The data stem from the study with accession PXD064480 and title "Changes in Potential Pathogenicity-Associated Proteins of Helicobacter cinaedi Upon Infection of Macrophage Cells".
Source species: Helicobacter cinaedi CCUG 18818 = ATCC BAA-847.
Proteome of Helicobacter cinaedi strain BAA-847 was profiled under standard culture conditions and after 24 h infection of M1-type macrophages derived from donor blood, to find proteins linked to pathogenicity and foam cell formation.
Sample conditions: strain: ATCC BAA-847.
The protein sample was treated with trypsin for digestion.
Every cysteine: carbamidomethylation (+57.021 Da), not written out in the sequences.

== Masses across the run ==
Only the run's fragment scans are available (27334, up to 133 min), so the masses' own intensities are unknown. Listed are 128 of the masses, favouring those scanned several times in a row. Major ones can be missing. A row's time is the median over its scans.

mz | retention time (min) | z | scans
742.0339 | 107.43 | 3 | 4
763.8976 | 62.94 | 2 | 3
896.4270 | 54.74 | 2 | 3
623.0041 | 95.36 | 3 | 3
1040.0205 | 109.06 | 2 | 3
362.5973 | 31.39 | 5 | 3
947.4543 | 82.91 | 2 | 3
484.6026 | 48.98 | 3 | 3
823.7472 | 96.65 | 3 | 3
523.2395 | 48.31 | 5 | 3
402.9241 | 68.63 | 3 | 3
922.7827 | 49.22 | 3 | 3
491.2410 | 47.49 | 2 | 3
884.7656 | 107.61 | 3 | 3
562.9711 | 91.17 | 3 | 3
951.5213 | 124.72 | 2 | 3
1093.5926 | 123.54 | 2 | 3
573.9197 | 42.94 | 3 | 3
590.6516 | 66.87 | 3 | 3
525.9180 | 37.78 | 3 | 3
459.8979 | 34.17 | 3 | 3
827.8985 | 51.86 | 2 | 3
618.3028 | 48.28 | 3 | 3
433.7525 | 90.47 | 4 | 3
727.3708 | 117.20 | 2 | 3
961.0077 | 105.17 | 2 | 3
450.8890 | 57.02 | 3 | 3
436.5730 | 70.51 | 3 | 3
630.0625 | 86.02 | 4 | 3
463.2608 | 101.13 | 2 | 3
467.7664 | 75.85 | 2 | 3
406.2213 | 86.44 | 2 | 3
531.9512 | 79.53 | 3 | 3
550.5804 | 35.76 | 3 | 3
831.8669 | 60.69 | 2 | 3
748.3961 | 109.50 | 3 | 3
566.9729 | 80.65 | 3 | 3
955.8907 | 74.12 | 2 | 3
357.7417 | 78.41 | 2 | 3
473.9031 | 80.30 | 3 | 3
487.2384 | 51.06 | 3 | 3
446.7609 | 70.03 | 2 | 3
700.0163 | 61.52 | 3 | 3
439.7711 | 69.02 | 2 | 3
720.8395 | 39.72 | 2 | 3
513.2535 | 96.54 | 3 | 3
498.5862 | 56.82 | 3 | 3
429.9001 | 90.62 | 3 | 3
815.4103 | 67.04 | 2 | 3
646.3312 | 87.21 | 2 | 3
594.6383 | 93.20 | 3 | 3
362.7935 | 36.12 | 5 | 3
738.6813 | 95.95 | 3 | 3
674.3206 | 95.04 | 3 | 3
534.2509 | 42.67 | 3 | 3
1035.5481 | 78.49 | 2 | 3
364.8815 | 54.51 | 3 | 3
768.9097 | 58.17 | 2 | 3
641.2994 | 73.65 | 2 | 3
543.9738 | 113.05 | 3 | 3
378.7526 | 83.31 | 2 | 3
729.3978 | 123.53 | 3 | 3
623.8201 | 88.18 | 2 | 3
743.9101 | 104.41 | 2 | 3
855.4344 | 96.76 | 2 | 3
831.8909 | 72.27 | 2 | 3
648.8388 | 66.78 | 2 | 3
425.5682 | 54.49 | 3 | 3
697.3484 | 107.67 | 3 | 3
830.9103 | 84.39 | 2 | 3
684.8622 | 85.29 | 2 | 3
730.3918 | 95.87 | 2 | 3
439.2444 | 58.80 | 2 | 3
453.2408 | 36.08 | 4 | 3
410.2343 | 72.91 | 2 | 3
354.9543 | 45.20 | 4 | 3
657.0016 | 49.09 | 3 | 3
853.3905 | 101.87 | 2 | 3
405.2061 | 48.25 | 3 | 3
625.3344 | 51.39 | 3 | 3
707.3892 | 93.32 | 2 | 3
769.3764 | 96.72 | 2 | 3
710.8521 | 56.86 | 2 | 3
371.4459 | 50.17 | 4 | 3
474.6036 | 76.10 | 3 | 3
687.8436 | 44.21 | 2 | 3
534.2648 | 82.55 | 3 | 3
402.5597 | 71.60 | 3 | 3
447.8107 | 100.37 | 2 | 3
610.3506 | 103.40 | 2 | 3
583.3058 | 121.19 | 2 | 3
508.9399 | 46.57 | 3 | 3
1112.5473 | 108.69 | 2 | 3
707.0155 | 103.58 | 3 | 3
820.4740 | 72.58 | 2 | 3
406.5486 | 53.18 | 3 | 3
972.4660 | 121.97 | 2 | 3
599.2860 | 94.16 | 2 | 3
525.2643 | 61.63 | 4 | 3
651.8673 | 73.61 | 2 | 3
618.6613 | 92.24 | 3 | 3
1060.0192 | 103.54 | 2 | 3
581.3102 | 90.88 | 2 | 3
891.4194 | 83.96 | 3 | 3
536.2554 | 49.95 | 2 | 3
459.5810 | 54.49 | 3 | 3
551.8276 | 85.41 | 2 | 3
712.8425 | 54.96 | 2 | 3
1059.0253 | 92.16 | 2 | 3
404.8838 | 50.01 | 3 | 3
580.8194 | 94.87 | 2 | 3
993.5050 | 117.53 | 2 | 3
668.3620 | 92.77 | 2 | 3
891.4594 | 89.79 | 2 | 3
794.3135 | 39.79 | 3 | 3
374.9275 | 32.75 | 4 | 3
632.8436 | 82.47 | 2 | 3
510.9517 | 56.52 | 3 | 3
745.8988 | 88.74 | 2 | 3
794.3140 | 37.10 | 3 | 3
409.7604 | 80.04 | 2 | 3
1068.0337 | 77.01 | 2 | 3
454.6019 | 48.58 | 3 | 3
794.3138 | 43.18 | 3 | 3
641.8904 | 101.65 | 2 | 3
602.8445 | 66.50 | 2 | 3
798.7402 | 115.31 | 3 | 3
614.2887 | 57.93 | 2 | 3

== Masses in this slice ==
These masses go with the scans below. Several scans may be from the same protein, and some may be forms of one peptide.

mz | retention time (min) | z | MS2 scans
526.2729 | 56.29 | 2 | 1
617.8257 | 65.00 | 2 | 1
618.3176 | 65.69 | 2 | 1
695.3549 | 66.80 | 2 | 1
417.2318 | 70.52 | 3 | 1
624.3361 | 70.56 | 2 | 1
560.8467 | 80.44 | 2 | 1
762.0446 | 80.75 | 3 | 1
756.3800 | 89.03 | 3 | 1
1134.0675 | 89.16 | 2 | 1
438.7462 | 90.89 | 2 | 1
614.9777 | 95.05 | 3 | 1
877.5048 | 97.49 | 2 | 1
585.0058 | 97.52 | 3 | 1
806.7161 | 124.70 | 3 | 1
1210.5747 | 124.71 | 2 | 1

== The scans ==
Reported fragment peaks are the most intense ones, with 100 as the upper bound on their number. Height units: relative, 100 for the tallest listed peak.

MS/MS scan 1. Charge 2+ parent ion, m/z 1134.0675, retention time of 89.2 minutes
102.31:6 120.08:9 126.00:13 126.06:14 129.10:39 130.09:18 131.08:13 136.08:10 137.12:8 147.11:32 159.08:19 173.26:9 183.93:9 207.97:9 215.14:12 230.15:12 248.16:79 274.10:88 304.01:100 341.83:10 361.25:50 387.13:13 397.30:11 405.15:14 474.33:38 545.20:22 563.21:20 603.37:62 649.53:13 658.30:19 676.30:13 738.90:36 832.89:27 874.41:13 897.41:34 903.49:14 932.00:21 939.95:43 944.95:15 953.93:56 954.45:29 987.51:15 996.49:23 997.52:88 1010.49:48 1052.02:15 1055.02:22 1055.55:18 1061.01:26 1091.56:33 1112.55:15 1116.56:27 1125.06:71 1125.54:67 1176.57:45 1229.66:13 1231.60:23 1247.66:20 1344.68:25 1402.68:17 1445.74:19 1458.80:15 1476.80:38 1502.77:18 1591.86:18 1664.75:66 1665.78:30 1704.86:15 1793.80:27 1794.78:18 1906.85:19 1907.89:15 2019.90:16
Peptide: SADMGTLDTKRPEFDELLTK
P(correct): 99%
Explained peaks:
m/z 274.10: b3
m/z 997.52: y17^2
m/z 248.16: y2
m/z 1125.06: parent-H2O^2
m/z 1125.54: parent-NH3^2
m/z 1664.75: b15
m/z 603.37: y5
m/z 953.93: b17^2
m/z 361.25: y3
m/z 1010.49: b18^2
m/z 1176.57: b11
m/z 129.10: y1-H2O
m/z 1476.80: y12
m/z 474.33: y4
m/z 738.90: y12^2
m/z 897.41: b16^2
m/z 1091.56: y9
m/z 147.11: y1
m/z 1793.80: b16
m/z 832.89: b15^2
m/z 1061.01: b19^2
m/z 1055.02: y18^2
m/z 545.20: b6-H2O
m/z 932.00: y16^2
m/z 1247.66: y10
m/z 563.21: b6
m/z 159.08: b2
m/z 130.09: y1-NH3
m/z 1591.86: y13
m/z 1402.68: b13
m/z 1052.02: b19-H2O^2
m/z 1458.80: y12-H2O
m/z 944.95: b17-H2O^2
m/z 405.15: b4
m/z 903.49: y15^2
m/z 1229.66: y10-H2O
m/z 387.13: b4-H2O
m/z 131.08: a2
m/z 676.30: b7
m/z 230.15: y2-H2O
m/z 215.14: internal-TL
m/z 120.08: F immonium

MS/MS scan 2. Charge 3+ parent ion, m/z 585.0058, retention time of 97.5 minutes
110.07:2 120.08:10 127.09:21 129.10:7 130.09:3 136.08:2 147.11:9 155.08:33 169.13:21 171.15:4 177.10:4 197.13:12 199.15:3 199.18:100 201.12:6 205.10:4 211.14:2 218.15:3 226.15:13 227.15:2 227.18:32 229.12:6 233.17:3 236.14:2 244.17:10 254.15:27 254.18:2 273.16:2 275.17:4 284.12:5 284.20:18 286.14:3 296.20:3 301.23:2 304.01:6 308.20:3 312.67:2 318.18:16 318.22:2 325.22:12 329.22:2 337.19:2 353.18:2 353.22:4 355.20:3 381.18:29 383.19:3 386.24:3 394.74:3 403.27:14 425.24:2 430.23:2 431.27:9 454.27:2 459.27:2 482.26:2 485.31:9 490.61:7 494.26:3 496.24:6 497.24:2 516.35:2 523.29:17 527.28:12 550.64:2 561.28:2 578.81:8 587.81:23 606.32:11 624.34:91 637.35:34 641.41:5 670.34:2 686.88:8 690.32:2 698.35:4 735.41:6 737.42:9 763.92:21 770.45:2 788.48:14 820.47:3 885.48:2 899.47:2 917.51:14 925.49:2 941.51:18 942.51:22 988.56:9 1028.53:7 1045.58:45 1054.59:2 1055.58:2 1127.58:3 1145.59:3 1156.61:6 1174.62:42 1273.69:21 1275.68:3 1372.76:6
Peptide: LLGPVVEGAEFRPLGAK
P(correct): 99%
Explained peaks:
m/z 199.18: a2
m/z 1045.58: y10
m/z 1174.62: y11
m/z 637.35: y12^2
m/z 155.08: internal-GP
m/z 227.18: b2
m/z 254.15: internal-GPV
m/z 587.81: y11^2
m/z 127.09: internal-GP-CO
m/z 169.13: internal-PV-CO
m/z 1273.69: y12
m/z 763.92: y15^2
m/z 284.20: b3
m/z 523.29: y10^2
m/z 788.48: y7
m/z 197.13: internal-PV
m/z 120.08: F immonium
m/z 485.31: y5
m/z 988.56: y9
m/z 147.11: y1
m/z 686.88: y13^2
m/z 578.81: y11-H2O^2
m/z 490.61: y14^3
m/z 129.10: y1-H2O
m/z 735.41: y14^2
m/z 1156.61: y11-H2O
m/z 201.12: y2-NH3
m/z 229.12: internal-VE
m/z 1372.76: y13
m/z 641.41: y6
m/z 275.17: y3
m/z 353.22: internal-GPVV
m/z 130.09: y1-NH3
m/z 296.20: internal-PVV
m/z 394.74: y7^2
m/z 286.14: internal-VEG
m/z 218.15: y2
m/z 820.47: y16^2
m/z 482.26: internal-PVVEG
m/z 459.27: y8^2
m/z 211.14: internal-PL
m/z 425.24: internal-PVVE
Probably mixed in: LLGFIPPGEPK, charge 2, m/z 584.34; its peaks: y2 244.17, y4 430.23, b4 431.27, y5 527.28, y6 624.34, y7 737.42, y9 941.51, y10 1054.59

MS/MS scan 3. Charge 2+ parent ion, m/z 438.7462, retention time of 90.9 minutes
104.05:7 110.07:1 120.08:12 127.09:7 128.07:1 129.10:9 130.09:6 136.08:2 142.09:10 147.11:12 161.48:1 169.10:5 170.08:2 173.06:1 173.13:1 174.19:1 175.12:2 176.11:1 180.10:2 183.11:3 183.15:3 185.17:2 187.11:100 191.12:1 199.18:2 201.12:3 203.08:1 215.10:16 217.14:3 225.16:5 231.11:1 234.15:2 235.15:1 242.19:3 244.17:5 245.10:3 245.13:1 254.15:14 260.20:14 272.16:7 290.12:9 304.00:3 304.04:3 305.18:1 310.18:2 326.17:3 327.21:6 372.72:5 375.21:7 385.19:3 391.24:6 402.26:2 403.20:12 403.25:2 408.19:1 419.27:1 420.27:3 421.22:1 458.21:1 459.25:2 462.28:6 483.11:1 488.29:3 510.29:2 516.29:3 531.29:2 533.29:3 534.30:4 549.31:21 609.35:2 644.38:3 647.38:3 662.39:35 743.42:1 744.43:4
Peptide: DVLSAMIK
P(correct): 99%
Explained peaks:
m/z 187.11: a2
m/z 662.39: y6
m/z 549.31: y5
m/z 215.10: b2
m/z 254.15: internal-LSA-H2O
m/z 260.20: y2
m/z 403.20: internal-LSAM
m/z 147.11: y1
m/z 290.12: internal-SAM
m/z 129.10: y1-H2O
m/z 104.05: M immonium
m/z 272.16: internal-LSA
m/z 462.28: y4
m/z 130.09: y1-NH3
m/z 391.24: y3
m/z 372.72: y7-NH3^2
m/z 744.43: y7-NH3
m/z 644.38: y6-H2O
m/z 201.12: internal-LS
m/z 217.14: internal-MI-CO
m/z 242.19: y2-H2O
m/z 183.11: internal-LS-H2O
m/z 310.18: b3-H2O
m/z 531.29: y5-H2O
m/z 203.08: internal-AM
m/z 173.13: internal-LS-CO
m/z 245.13: internal-MI

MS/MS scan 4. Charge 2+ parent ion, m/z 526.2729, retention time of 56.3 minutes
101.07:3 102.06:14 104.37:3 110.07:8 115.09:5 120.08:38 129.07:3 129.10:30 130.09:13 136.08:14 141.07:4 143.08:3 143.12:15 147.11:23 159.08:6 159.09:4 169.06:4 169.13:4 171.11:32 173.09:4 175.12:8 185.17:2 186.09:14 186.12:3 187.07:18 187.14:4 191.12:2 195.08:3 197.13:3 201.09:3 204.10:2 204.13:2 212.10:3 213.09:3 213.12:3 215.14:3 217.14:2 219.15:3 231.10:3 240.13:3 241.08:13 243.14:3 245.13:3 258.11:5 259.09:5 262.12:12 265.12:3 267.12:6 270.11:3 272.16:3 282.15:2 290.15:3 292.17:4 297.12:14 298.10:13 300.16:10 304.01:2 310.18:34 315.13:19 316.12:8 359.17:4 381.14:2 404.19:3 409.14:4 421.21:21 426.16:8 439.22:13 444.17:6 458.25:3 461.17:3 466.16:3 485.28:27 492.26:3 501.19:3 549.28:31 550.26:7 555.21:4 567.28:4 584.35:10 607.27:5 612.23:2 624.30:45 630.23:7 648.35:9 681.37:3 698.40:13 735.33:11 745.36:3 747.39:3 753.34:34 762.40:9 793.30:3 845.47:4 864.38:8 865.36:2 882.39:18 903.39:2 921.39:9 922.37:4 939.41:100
Peptide: AAFNVGAM(ox)VR
P(correct): 90%
Explained peaks:
m/z 120.08: F immonium
m/z 549.28: y5
m/z 485.28: y5-CH4SO
m/z 698.40: y7-CH4SO
m/z 584.35: y6-CH4SO
m/z 648.35: y6
m/z 762.40: y7
m/z 175.12: y1
m/z 115.09: a2
m/z 290.15: b3
m/z 492.26: y4
m/z 143.08: b2
m/z 745.36: y7-NH3
m/z 404.19: b4

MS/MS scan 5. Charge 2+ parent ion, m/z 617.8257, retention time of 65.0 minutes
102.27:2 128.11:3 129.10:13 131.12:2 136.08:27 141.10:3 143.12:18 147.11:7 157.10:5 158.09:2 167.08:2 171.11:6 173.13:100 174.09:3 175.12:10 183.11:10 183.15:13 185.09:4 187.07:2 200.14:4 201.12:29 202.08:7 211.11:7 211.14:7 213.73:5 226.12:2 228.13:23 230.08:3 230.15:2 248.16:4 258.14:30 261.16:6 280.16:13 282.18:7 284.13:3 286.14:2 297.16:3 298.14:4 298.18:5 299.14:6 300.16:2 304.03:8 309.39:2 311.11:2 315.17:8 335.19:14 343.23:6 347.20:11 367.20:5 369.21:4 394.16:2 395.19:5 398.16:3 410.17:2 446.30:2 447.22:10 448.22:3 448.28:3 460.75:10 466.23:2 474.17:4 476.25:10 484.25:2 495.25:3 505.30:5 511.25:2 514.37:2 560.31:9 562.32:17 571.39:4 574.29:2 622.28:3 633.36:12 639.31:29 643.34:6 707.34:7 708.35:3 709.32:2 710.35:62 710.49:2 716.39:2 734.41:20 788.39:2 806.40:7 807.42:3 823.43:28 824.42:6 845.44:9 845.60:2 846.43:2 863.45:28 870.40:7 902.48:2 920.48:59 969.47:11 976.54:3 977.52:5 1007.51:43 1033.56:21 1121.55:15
Peptide: INSPLAYETAR
P(correct): 99%
Explained peaks:
m/z 710.35: y6
m/z 920.48: y8
m/z 1007.51: y9
m/z 639.31: y5
m/z 823.43: y7
m/z 136.08: Y immonium
m/z 228.13: b2
m/z 1121.55: y10
m/z 280.16: internal-SPL-H2O
m/z 347.20: y3
m/z 460.75: y8^2
m/z 476.25: y4
m/z 175.12: y1
m/z 315.17: b3
m/z 806.40: y7-NH3
m/z 211.11: b2-NH3
m/z 282.18: internal-PLA
m/z 395.19: b4-NH3
m/z 298.18: internal-SPL
m/z 369.21: internal-SPLA
m/z 200.14: a2
m/z 298.14: b3-NH3
m/z 495.25: y9-H2O^2
m/z 297.16: b3-H2O
m/z 622.28: y5-NH3
m/z 902.48: y8-H2O
m/z 574.29: internal-PLAYE
m/z 158.09: y1-NH3
m/z 394.16: internal-YET
Probably mixed in: SIYYM(ox)LGENK, charge 2, m/z 617.30; its peaks: y1 147.11, b2 201.12, y2 261.16, y4 447.22, y5 560.31, y6 707.34, y7 870.40

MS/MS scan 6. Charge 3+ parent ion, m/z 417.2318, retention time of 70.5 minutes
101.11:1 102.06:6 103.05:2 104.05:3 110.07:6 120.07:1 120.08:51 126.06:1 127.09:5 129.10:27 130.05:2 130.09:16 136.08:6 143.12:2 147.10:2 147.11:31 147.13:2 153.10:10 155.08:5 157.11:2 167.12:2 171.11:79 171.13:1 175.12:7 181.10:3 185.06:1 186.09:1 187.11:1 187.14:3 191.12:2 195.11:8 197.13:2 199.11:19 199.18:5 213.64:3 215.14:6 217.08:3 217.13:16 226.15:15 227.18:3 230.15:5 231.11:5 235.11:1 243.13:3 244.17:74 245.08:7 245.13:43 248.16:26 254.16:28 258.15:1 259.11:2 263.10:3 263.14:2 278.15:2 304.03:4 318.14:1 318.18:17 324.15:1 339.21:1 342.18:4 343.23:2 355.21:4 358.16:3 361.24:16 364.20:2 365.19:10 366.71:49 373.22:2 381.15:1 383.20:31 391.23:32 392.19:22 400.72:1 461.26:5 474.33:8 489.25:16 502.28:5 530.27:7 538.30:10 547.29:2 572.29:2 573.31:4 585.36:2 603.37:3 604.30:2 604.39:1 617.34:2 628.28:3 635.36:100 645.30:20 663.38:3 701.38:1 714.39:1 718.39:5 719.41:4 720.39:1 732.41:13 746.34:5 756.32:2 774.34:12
Peptide: RPEFDELLTK isolated at M+2
P(correct): 90%
Explained peaks:
m/z 120.08: F immonium
m/z 383.20: b3
m/z 147.11: y1
m/z 254.16: b2
m/z 129.10: y1-H2O
m/z 248.16: y2
m/z 645.30: b5
m/z 361.24: y3
m/z 130.09: y1-NH3
m/z 774.34: b6
m/z 365.19: b3-H2O
m/z 474.33: y4
m/z 530.27: b4
m/z 102.06: E immonium
m/z 230.15: y2-H2O
m/z 746.34: a6
m/z 502.28: a4
m/z 718.39: y6
m/z 355.21: a3
m/z 603.37: y5
m/z 358.16: internal-DEL
m/z 343.23: y3-H2O
m/z 756.32: b6-H2O
m/z 585.36: y5-H2O
m/z 101.11: K immonium

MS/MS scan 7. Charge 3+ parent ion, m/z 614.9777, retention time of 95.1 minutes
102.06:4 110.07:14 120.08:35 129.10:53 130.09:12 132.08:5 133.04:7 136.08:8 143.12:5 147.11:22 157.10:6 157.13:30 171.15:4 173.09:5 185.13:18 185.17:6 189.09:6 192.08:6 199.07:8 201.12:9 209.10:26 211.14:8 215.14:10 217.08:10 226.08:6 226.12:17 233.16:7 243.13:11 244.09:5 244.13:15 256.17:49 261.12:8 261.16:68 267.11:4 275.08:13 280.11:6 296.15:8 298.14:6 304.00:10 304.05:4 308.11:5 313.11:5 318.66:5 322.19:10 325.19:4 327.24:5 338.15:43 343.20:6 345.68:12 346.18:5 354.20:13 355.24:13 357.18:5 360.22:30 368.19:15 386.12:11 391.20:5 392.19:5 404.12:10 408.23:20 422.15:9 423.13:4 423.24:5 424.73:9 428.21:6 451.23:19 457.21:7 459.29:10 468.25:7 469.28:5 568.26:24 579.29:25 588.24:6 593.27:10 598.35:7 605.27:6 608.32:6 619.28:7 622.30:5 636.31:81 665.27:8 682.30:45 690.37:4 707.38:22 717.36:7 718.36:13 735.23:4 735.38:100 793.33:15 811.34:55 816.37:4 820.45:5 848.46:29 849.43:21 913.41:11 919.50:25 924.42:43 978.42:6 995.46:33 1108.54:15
Peptide: AHEIQGVLALENCFNK
P(correct): 99%
Explained peaks:
m/z 735.38: b7
m/z 636.31: b6
m/z 261.16: y2
m/z 811.34: y6
m/z 129.10: y1-H2O
m/z 682.30: y5
m/z 924.42: y7
m/z 338.15: b3
m/z 120.08: F immonium
m/z 995.46: y8
m/z 157.13: internal-LA-CO
m/z 848.46: b8
m/z 209.10: b2
m/z 579.29: b5
m/z 919.50: b9
m/z 568.26: y4
m/z 707.38: a7
m/z 147.11: y1
m/z 408.23: y3
m/z 451.23: b4
m/z 185.13: internal-LA
m/z 226.12: b4^2
m/z 244.13: y2-NH3
m/z 1108.54: y9
m/z 793.33: y6-H2O
m/z 368.19: b7^2
m/z 110.07: H immonium
m/z 275.08: internal-NC
m/z 718.36: b13^2
m/z 130.09: y1-NH3
m/z 386.12: internal-ENC-H2O
m/z 243.13: internal-EI
m/z 404.12: internal-ENC
m/z 215.14: internal-EI-CO
m/z 422.15: internal-NCF
m/z 424.73: b8^2
m/z 665.27: y5-NH3
m/z 619.28: b6-NH3
m/z 133.04: C(cam) immonium
m/z 717.36: b7-H2O
m/z 157.10: internal-GV
m/z 428.21: internal-EIQG
m/z 280.11: internal-CF-CO
m/z 226.08: internal-EN-H2O
m/z 978.42: y8-NH3
m/z 423.24: a4
m/z 308.11: internal-CF
m/z 357.18: internal-LEN
m/z 391.20: y3-NH3
m/z 318.66: b6^2
m/z 244.09: internal-EN
m/z 267.11: internal-HE
m/z 102.06: E immonium

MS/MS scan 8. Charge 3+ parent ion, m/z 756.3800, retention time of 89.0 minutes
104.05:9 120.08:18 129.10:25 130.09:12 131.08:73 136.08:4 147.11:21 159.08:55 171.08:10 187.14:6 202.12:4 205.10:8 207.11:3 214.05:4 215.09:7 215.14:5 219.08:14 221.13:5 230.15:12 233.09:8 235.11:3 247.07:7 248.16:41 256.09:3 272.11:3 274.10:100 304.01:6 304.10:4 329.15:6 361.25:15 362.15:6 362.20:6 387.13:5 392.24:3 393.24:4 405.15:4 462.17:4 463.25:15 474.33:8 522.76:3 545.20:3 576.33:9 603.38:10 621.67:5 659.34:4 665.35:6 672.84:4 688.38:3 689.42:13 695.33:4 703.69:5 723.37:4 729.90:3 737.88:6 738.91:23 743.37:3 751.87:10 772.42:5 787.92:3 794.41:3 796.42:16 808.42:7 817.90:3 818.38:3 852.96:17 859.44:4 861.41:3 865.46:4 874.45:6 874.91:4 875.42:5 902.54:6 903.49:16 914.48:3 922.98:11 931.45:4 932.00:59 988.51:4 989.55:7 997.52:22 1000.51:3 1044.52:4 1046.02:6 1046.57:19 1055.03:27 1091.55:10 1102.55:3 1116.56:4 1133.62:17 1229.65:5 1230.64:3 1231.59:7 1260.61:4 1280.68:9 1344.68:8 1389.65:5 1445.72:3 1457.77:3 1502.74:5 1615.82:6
Same neutral mass as scan 1, at another charge and at about the same time. Recurring here: that scan's y4, y5, y9, y12^2, y15^2, y16^2, y17^2 and y18^2.
Peptide: SADMGTLDTKRPEFDELLTK
P(correct): 99%
Explained peaks:
m/z 274.10: b3
m/z 131.08: a2
m/z 932.00: y16^2
m/z 159.08: b2
m/z 248.16: y2
m/z 1055.03: y18^2
m/z 129.10: y1-H2O
m/z 738.91: y12^2
m/z 997.52: y17^2
m/z 147.11: y1
m/z 120.08: F immonium
m/z 852.96: y14^2
m/z 903.49: y15^2
m/z 796.42: y13^2
m/z 361.25: y3
m/z 219.08: internal-DM-CO
m/z 130.09: y1-NH3
m/z 230.15: y2-H2O
m/z 922.98: y16-H2O^2
m/z 603.38: y5
m/z 1091.55: y9
m/z 104.05: M immonium
m/z 474.33: y4
m/z 247.07: internal-DM
m/z 1046.02: y18-H2O^2
m/z 665.35: y17^3
m/z 187.14: internal-TL-CO
m/z 703.69: y18^3
m/z 215.14: internal-TL
m/z 1229.65: y10-H2O
m/z 387.13: b4-H2O
m/z 405.15: b4
m/z 988.51: y17-H2O^2
m/z 865.46: y7
m/z 304.10: internal-DMG
m/z 462.17: b5
m/z 545.20: b6-H2O
m/z 1230.64: y10-NH3
m/z 729.90: y12-H2O^2
m/z 256.09: b3-H2O
Probably mixed in: MTFSGSNVLITGASK, charge 2, m/z 756.89; its peaks: b2 233.09, y4 362.20, y5 463.25, y6 576.33, y7 689.42, y12 1133.62, y13 1280.68

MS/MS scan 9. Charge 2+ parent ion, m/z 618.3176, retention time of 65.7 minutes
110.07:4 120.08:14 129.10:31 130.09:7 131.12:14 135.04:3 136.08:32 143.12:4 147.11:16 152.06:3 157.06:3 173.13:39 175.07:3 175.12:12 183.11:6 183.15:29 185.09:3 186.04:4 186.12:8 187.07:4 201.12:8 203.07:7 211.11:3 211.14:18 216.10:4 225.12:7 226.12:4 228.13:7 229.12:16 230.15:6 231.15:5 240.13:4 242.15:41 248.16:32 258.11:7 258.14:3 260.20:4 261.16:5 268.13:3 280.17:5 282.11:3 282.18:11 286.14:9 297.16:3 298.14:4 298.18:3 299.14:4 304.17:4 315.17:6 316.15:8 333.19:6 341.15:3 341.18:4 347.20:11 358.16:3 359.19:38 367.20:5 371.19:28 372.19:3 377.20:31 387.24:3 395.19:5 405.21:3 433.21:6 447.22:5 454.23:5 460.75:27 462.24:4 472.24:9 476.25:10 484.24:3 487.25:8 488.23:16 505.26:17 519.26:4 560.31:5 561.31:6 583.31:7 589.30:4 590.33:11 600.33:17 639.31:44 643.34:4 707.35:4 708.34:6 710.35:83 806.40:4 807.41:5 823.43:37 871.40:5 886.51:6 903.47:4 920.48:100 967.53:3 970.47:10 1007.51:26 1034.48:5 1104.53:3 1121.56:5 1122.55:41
Compared with scan 5, this peptide measures about 0.98 Da heavier. Shared peaks include that scan's y3, y4, y5, y6, y7, y8, y8^2 and y9. Moved by the same mass: that scan's b2 to 229.12, b3 to 316.15, y10 to 1122.55.
Peptide: IN(deam)SPLAYETAR
P(correct): 99%
Explained peaks:
m/z 920.48: y8
m/z 710.35: y6
m/z 639.31: y5
m/z 1122.55: y10
m/z 823.43: y7
m/z 136.08: Y immonium
m/z 183.15: internal-PL-CO
m/z 460.75: y8^2
m/z 1007.51: y9
m/z 211.14: internal-PL
m/z 229.12: b2
m/z 175.12: y1
m/z 347.20: y3
m/z 282.18: internal-PLA
m/z 476.25: y4
m/z 201.12: a2
m/z 316.15: b3
m/z 203.07: internal-N(deam)S
m/z 395.19: b4-H2O
m/z 280.17: internal-SPL-H2O
m/z 298.14: b3-H2O
m/z 806.40: y7-NH3
m/z 175.07: internal-N(deam)S-CO
m/z 211.11: b2-H2O
m/z 185.09: internal-SP
m/z 1104.53: y10-H2O
m/z 298.18: internal-SPL

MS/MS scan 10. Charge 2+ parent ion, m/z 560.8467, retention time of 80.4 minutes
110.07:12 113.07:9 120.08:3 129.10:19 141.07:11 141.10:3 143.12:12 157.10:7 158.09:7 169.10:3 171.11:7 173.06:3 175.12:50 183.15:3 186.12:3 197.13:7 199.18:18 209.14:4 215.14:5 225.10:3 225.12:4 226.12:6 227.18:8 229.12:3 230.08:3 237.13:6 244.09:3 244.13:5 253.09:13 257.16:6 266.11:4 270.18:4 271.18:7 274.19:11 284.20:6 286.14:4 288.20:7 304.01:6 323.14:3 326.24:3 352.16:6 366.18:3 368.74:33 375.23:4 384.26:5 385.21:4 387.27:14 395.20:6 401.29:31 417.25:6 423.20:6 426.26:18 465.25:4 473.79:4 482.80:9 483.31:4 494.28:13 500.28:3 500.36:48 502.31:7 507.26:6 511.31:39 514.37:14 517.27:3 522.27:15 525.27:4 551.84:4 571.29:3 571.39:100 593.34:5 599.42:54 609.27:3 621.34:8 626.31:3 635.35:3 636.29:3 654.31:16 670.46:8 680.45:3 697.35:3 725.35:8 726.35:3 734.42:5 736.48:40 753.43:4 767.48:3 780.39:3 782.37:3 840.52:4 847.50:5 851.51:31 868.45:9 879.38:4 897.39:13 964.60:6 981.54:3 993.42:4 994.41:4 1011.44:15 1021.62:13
Peptide: VGLDHVLLVR
P(correct): 99%
Explained peaks:
m/z 599.42: y5
m/z 175.12: y1
m/z 500.36: y4
m/z 736.48: y6
m/z 511.31: y9^2
m/z 368.74: y6^2
m/z 851.51: y7
m/z 129.10: a2
m/z 199.18: internal-LL-CO
m/z 426.26: y7^2
m/z 522.27: b5
m/z 387.27: y3
m/z 1021.62: y9
m/z 494.28: a5
m/z 253.09: internal-DH
m/z 110.07: H immonium
m/z 143.12: internal-GL-CO
m/z 274.19: y2
m/z 482.80: y8^2
m/z 621.34: b6
m/z 227.18: internal-LL
m/z 158.09: y1-NH3
m/z 157.10: b2
m/z 171.11: internal-GL
m/z 502.31: y9-H2O^2
m/z 964.60: y8
m/z 237.13: internal-HV
m/z 423.20: internal-GLDH
m/z 257.16: y2-NH3
m/z 352.16: internal-DHV
m/z 417.25: y7-H2O^2
m/z 593.34: a6
m/z 847.50: b8
m/z 734.42: b7
m/z 385.21: b4
m/z 465.25: internal-LDHV
m/z 551.84: parent-H2O^2
m/z 473.79: b9^2
m/z 209.14: internal-HV-CO
m/z 286.14: internal-GLD
m/z 270.18: b3
m/z 225.10: internal-DH-CO
m/z 326.24: internal-VLL
m/z 229.12: internal-LD
m/z 366.18: internal-LDH

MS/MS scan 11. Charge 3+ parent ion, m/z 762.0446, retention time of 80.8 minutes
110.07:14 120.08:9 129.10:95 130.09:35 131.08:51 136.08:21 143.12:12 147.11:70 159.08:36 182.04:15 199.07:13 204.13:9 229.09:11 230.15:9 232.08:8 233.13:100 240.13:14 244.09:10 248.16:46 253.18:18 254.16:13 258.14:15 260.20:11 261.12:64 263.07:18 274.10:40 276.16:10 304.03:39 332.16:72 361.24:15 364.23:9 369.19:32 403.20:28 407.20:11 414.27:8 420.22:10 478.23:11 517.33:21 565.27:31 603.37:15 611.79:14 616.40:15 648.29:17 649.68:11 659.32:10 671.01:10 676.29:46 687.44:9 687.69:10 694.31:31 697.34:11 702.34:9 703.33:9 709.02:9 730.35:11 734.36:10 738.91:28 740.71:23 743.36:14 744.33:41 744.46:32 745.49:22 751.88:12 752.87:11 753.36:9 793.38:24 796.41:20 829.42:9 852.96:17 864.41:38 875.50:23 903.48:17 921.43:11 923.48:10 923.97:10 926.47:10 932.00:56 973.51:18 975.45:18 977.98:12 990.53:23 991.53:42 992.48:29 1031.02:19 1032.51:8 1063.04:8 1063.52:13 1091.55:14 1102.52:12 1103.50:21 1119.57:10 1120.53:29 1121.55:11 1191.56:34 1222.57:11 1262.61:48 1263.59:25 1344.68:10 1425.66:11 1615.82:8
Peptide: SADM(ox)GTLDTKRPEFDELLTK isolated at M+1
P(correct): 99%
Explained peaks:
m/z 129.10: y1-H2O
m/z 147.11: y1
m/z 932.00: y16^2
m/z 131.08: a2
m/z 248.16: y2
m/z 274.10: b3
m/z 159.08: b2
m/z 130.09: y1-NH3
m/z 738.91: y12^2
m/z 796.41: y13^2
m/z 1031.02: y18-CH4SO^2
m/z 852.96: y14^2
m/z 903.48: y15^2
m/z 361.24: y3
m/z 603.37: y5
m/z 1091.55: y9
m/z 923.48: y16-NH3^2
m/z 709.02: y18^3
m/z 120.08: F immonium
m/z 230.15: y2-H2O
m/z 1063.04: y18^2

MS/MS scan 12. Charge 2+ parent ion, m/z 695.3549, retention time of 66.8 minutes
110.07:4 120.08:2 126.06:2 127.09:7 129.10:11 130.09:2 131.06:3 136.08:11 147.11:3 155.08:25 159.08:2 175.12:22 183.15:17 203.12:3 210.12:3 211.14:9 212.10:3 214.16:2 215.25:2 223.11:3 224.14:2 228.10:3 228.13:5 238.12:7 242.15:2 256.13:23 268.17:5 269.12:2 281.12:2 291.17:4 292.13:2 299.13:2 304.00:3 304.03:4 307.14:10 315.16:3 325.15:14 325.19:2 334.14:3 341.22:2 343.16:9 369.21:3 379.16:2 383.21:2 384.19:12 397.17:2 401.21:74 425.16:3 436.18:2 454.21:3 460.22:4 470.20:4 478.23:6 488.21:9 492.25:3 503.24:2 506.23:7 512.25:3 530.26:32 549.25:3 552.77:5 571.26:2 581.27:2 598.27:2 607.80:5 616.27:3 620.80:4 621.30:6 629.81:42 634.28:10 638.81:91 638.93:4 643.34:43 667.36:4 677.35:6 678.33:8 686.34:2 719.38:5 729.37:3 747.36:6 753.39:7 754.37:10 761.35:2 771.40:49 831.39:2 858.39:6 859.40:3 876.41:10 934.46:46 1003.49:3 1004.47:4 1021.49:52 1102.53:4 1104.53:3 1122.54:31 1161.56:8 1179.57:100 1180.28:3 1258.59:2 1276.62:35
Peptide: IPGTSYQLEPER
P(correct): 99%
Explained peaks:
m/z 1179.57: y10
m/z 638.81: y11^2
m/z 401.21: y3
m/z 1021.49: y8
m/z 771.40: y6
m/z 934.46: y7
m/z 643.34: y5
m/z 629.81: y11-H2O^2
m/z 1276.62: y11
m/z 530.26: y4
m/z 1122.54: y9
m/z 155.08: internal-PG
m/z 256.13: internal-PGT
m/z 175.12: y1
m/z 183.15: a2
m/z 384.19: y3-NH3
m/z 136.08: Y immonium
m/z 754.37: y6-NH3
m/z 634.28: internal-PGTSYQ
m/z 343.16: internal-PGTS
m/z 211.14: b2
m/z 1161.56: y10-H2O
m/z 238.12: internal-PGT-H2O
m/z 127.09: internal-PG-CO
m/z 753.39: y6-H2O
m/z 506.23: internal-PGTSY
m/z 747.36: b7
m/z 719.38: a7
m/z 552.77: y9-H2O^2
m/z 268.17: b3
m/z 1004.47: y8-NH3
m/z 1003.49: y8-H2O
m/z 369.21: b4
m/z 492.25: internal-SYQL
m/z 1104.53: y9-H2O
m/z 512.25: y4-H2O
m/z 242.15: internal-QL
m/z 159.08: internal-GT
m/z 383.21: y3-H2O
m/z 292.13: internal-YQ
m/z 214.16: internal-QL-CO
m/z 379.16: internal-SYQ
m/z 341.22: a4
m/z 686.34: parent-H2O^2

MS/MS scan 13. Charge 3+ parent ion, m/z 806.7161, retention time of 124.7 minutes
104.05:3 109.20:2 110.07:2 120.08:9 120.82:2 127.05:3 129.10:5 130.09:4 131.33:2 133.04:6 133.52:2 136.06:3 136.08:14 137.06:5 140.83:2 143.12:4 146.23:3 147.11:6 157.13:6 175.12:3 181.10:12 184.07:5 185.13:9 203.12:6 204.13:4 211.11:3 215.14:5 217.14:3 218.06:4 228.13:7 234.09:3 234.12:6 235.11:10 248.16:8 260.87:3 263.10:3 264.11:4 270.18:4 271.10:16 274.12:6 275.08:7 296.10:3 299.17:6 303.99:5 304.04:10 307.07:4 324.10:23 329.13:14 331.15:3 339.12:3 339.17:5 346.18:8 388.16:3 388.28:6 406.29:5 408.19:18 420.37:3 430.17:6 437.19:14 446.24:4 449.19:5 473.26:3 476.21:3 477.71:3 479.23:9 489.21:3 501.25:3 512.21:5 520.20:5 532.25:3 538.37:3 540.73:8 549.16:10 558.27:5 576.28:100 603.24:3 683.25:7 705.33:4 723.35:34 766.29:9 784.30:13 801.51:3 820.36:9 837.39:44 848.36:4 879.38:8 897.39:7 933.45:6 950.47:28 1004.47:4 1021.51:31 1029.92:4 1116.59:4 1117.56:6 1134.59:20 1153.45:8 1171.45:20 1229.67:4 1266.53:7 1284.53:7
Peptide: YCLMDTIGCGLLALNFPACTK
P(correct): 99%
Explained peaks:
m/z 576.28: y5
m/z 837.39: y7
m/z 723.35: y6
m/z 1021.51: y9
m/z 950.47: y8
m/z 324.10: b2
m/z 1171.45: b10
m/z 1134.59: y10
m/z 408.19: y3
m/z 136.08: Y immonium
m/z 437.19: b3
m/z 329.13: internal-PAC
m/z 784.30: b6
m/z 185.13: internal-LA
m/z 120.08: F immonium
m/z 820.36: y7-NH3
m/z 479.23: y4
m/z 766.29: b6-H2O
m/z 879.38: b7-H2O
m/z 1153.45: b10-H2O
m/z 248.16: y2
m/z 897.39: b7
m/z 228.13: internal-LN
m/z 1266.53: b11-H2O
m/z 683.25: b5
m/z 1284.53: b11
m/z 275.08: internal-GCG
m/z 1117.56: y10-NH3
m/z 133.04: C(cam) immonium
m/z 430.17: internal-PACT
m/z 933.45: y8-NH3
m/z 147.11: y1
m/z 299.17: internal-ALN
m/z 157.13: internal-LA-CO
m/z 274.12: internal-CL
m/z 129.10: y1-H2O
m/z 215.14: internal-TI
m/z 558.27: y5-H2O
m/z 1116.59: y10-H2O
m/z 130.09: y1-NH3
m/z 218.06: internal-GC
m/z 1229.67: y11-H2O
m/z 446.24: internal-ALNF
m/z 104.05: M immonium
m/z 331.15: internal-IGC
m/z 388.16: internal-IGCG
m/z 296.10: a2

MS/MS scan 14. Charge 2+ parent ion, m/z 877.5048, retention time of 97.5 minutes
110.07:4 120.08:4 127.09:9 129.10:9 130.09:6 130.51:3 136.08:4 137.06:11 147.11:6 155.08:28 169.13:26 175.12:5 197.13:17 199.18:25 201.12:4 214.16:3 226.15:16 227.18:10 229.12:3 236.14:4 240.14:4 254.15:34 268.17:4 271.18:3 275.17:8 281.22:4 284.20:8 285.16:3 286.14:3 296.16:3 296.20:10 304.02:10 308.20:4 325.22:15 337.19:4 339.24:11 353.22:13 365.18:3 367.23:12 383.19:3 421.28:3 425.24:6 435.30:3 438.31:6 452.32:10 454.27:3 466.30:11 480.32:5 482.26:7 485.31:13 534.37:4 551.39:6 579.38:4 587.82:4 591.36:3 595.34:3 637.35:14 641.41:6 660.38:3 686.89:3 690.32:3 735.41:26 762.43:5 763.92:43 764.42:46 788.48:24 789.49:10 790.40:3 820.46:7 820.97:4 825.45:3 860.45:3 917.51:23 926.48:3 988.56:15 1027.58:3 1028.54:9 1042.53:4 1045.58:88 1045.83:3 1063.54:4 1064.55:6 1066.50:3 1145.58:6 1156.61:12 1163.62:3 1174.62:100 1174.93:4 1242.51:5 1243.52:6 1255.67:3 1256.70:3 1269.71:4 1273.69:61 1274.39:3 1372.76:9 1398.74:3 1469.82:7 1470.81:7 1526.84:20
Peptide: LLGPVVEGAEFRPLGAK isolated at M+1
P(correct): 99%
Explained peaks:
m/z 1174.62: y11
m/z 1045.58: y10
m/z 1273.69: y12
m/z 764.42: y15^2 iso1
m/z 763.92: y15^2
m/z 254.15: internal-GPV
m/z 155.08: internal-GP
m/z 169.13: internal-PV-CO
m/z 735.41: y14^2
m/z 199.18: a2
m/z 788.48: y7
m/z 917.51: y8
m/z 1526.84: y15
m/z 197.13: internal-PV
m/z 988.56: y9
m/z 637.35: y12^2
m/z 485.31: y5
m/z 353.22: internal-GPVV
m/z 1156.61: y11-H2O
m/z 367.23: internal-LGPV
m/z 452.32: a5
m/z 296.20: internal-PVV
m/z 227.18: b2
m/z 127.09: internal-GP-CO
m/z 1372.76: y13
m/z 129.10: y1-H2O
m/z 284.20: b3
m/z 275.17: y3
m/z 482.26: internal-PVVEG
m/z 1470.81: y14 iso1
m/z 820.46: y16^2
m/z 1469.82: y14
m/z 641.41: y6
m/z 130.09: y1-NH3
m/z 147.11: y1
m/z 425.24: internal-PVVE
m/z 551.39: a6
m/z 480.32: b5
m/z 579.38: b6
m/z 120.08: F immonium
m/z 268.17: internal-LGP
m/z 587.82: y11^2
m/z 201.12: y2-NH3
m/z 1255.67: y12-H2O
m/z 229.12: internal-VE
m/z 286.14: internal-VEG
m/z 1027.58: y10-H2O
m/z 686.89: y13^2

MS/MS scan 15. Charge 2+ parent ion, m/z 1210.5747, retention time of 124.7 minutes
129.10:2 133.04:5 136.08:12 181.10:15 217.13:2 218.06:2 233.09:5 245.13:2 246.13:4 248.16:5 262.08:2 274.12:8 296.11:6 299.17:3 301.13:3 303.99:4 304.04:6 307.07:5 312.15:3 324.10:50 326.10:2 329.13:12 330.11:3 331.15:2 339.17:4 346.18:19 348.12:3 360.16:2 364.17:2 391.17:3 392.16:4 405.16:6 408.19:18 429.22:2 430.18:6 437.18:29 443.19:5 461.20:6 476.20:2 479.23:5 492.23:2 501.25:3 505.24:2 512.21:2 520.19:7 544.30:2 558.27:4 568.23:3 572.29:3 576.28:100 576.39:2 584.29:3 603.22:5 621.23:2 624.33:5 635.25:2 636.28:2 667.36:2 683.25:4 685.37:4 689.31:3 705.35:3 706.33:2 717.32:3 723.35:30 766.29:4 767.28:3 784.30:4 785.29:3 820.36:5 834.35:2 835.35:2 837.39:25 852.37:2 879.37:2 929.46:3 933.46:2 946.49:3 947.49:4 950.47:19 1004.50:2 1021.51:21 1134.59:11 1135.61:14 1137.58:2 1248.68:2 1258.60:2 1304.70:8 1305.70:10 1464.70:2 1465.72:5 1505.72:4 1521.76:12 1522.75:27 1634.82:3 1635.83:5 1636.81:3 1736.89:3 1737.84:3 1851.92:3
Peptide: YCLMDTIGCGLLALNFPACTK isolated at M+2
P(correct): 99%
Explained peaks:
m/z 576.28: y5
m/z 324.10: b2
m/z 723.35: y6
m/z 437.18: b3
m/z 1522.75: y14 iso1
m/z 837.39: y7
m/z 1021.51: y9
m/z 950.47: y8
m/z 408.19: y3
m/z 1135.61: y10 iso1
m/z 329.13: internal-PAC
m/z 136.08: Y immonium
m/z 1521.76: y14
m/z 1134.59: y10
m/z 1305.70: y12 iso1
m/z 1304.70: y12
m/z 274.12: internal-CL
m/z 520.19: internal-CLMD
m/z 296.11: a2
m/z 461.20: internal-LMDT
m/z 405.16: internal-CLM
m/z 430.18: internal-PACT
m/z 133.04: C(cam) immonium
m/z 479.23: y4
m/z 248.16: y2
m/z 820.36: y7-NH3
m/z 558.27: y5-H2O
m/z 683.25: b5
m/z 246.13: internal-CL-CO
m/z 766.29: b6-H2O
m/z 784.30: b6
m/z 348.12: internal-MDT
m/z 568.23: b4
m/z 299.17: internal-ALN
m/z 705.35: y6-H2O
m/z 330.11: internal-MDT-H2O
m/z 391.17: y3-NH3
m/z 331.15: internal-IGC
m/z 476.20: internal-FPAC
m/z 360.16: internal-LMD
m/z 217.13: internal-LM-CO
m/z 879.37: b7-H2O
m/z 933.46: y8-NH3
m/z 245.13: internal-LM
m/z 129.10: y1-H2O
m/z 218.06: internal-GC
m/z 262.08: internal-CT

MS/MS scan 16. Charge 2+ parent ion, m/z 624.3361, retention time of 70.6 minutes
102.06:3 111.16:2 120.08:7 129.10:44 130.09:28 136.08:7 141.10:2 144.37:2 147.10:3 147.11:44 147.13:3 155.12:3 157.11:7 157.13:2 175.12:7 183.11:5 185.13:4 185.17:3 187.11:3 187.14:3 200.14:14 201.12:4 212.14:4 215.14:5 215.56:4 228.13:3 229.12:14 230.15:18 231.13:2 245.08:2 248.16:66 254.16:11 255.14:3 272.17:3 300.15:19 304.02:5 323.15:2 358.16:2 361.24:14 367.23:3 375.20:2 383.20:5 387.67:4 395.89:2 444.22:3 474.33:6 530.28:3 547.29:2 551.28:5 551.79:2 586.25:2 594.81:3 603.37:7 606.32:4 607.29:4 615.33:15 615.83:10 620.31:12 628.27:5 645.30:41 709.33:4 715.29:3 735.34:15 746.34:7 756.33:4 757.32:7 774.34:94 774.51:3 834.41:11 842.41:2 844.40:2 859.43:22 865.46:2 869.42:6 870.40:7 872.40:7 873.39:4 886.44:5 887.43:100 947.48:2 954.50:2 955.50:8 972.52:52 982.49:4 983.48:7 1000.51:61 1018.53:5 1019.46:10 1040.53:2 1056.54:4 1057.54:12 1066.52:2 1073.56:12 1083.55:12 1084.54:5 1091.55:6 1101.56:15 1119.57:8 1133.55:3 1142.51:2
Compared with scan 8, this peptide measures about 1019.46 Da lighter. Recurring here: scan 8's y1, y2, y3, y4, y5, y7 and y9.
Peptide: RPEFDELLTK
P(correct): 99%
Explained peaks:
m/z 887.43: b7
m/z 774.34: b6
m/z 248.16: y2
m/z 1000.51: b8
m/z 972.52: a8
m/z 129.10: y1-H2O
m/z 147.11: y1
m/z 645.30: b5
m/z 130.09: y1-NH3
m/z 859.43: a7
m/z 230.15: y2-H2O
m/z 1101.56: b9
m/z 615.33: parent-H2O^2
m/z 361.24: y3
m/z 1083.55: b9-H2O
m/z 1073.56: y9-H2O
m/z 254.16: b2
m/z 615.83: parent-NH3^2
m/z 870.40: b7-NH3
m/z 120.08: F immonium
m/z 983.48: b8-NH3
m/z 746.34: a6
m/z 757.32: b6-NH3
m/z 603.37: y5
m/z 1091.55: y9
m/z 869.42: b7-H2O
m/z 474.33: y4
m/z 215.14: internal-LT
m/z 1084.54: b9-NH3
m/z 551.28: b9^2
m/z 383.20: b3
m/z 628.27: b5-NH3
m/z 387.67: b6^2
m/z 756.33: b6-H2O
m/z 982.49: b8-H2O
m/z 444.22: b7^2
m/z 102.06: E immonium
m/z 187.14: internal-LT-CO
m/z 530.28: b4
m/z 323.15: b5^2
m/z 358.16: internal-DEL
m/z 231.13: y2-NH3
m/z 245.08: internal-DE
m/z 865.46: y7

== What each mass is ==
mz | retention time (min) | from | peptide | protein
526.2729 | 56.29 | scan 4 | AAFNVGAM(ox)VR | prpD
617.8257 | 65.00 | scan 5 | INSPLAYETAR | prpD
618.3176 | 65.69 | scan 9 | IN(deam)SPLAYETAR | prpD
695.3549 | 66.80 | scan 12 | IPGTSYQLEPER | prpD
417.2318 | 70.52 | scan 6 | RPEFDELLTK isolated at M+2 | prpD
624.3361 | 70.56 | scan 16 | RPEFDELLTK | prpD
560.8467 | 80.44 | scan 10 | VGLDHVLLVR | prpD
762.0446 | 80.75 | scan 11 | SADM(ox)GTLDTKRPEFDELLTK isolated at M+1 | prpD
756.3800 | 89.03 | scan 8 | SADMGTLDTKRPEFDELLTK | prpD
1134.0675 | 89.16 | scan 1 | SADMGTLDTKRPEFDELLTK | prpD
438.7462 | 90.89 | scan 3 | DVLSAMIK | prpD
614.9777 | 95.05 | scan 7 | AHEIQGVLALENCFNK | prpD
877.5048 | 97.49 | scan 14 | LLGPVVEGAEFRPLGAK isolated at M+1 | prpD
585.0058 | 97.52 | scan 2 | LLGPVVEGAEFRPLGAK | prpD
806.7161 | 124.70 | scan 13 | YCLMDTIGCGLLALNFPACTK | prpD
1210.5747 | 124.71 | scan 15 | YCLMDTIGCGLLALNFPACTK isolated at M+2 | prpD

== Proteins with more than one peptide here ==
- Scans 1, 2, 3, 4, 5, 6, 7, 8, 9, 10, 11, 12, 13, 14, 15 and 16: 10 peptides of 2-methylcitrate dehydratase (prpD, A0AAI8MPE0). These scans cover residues 2-21, 31-101 and 147-180 of its 484 residues.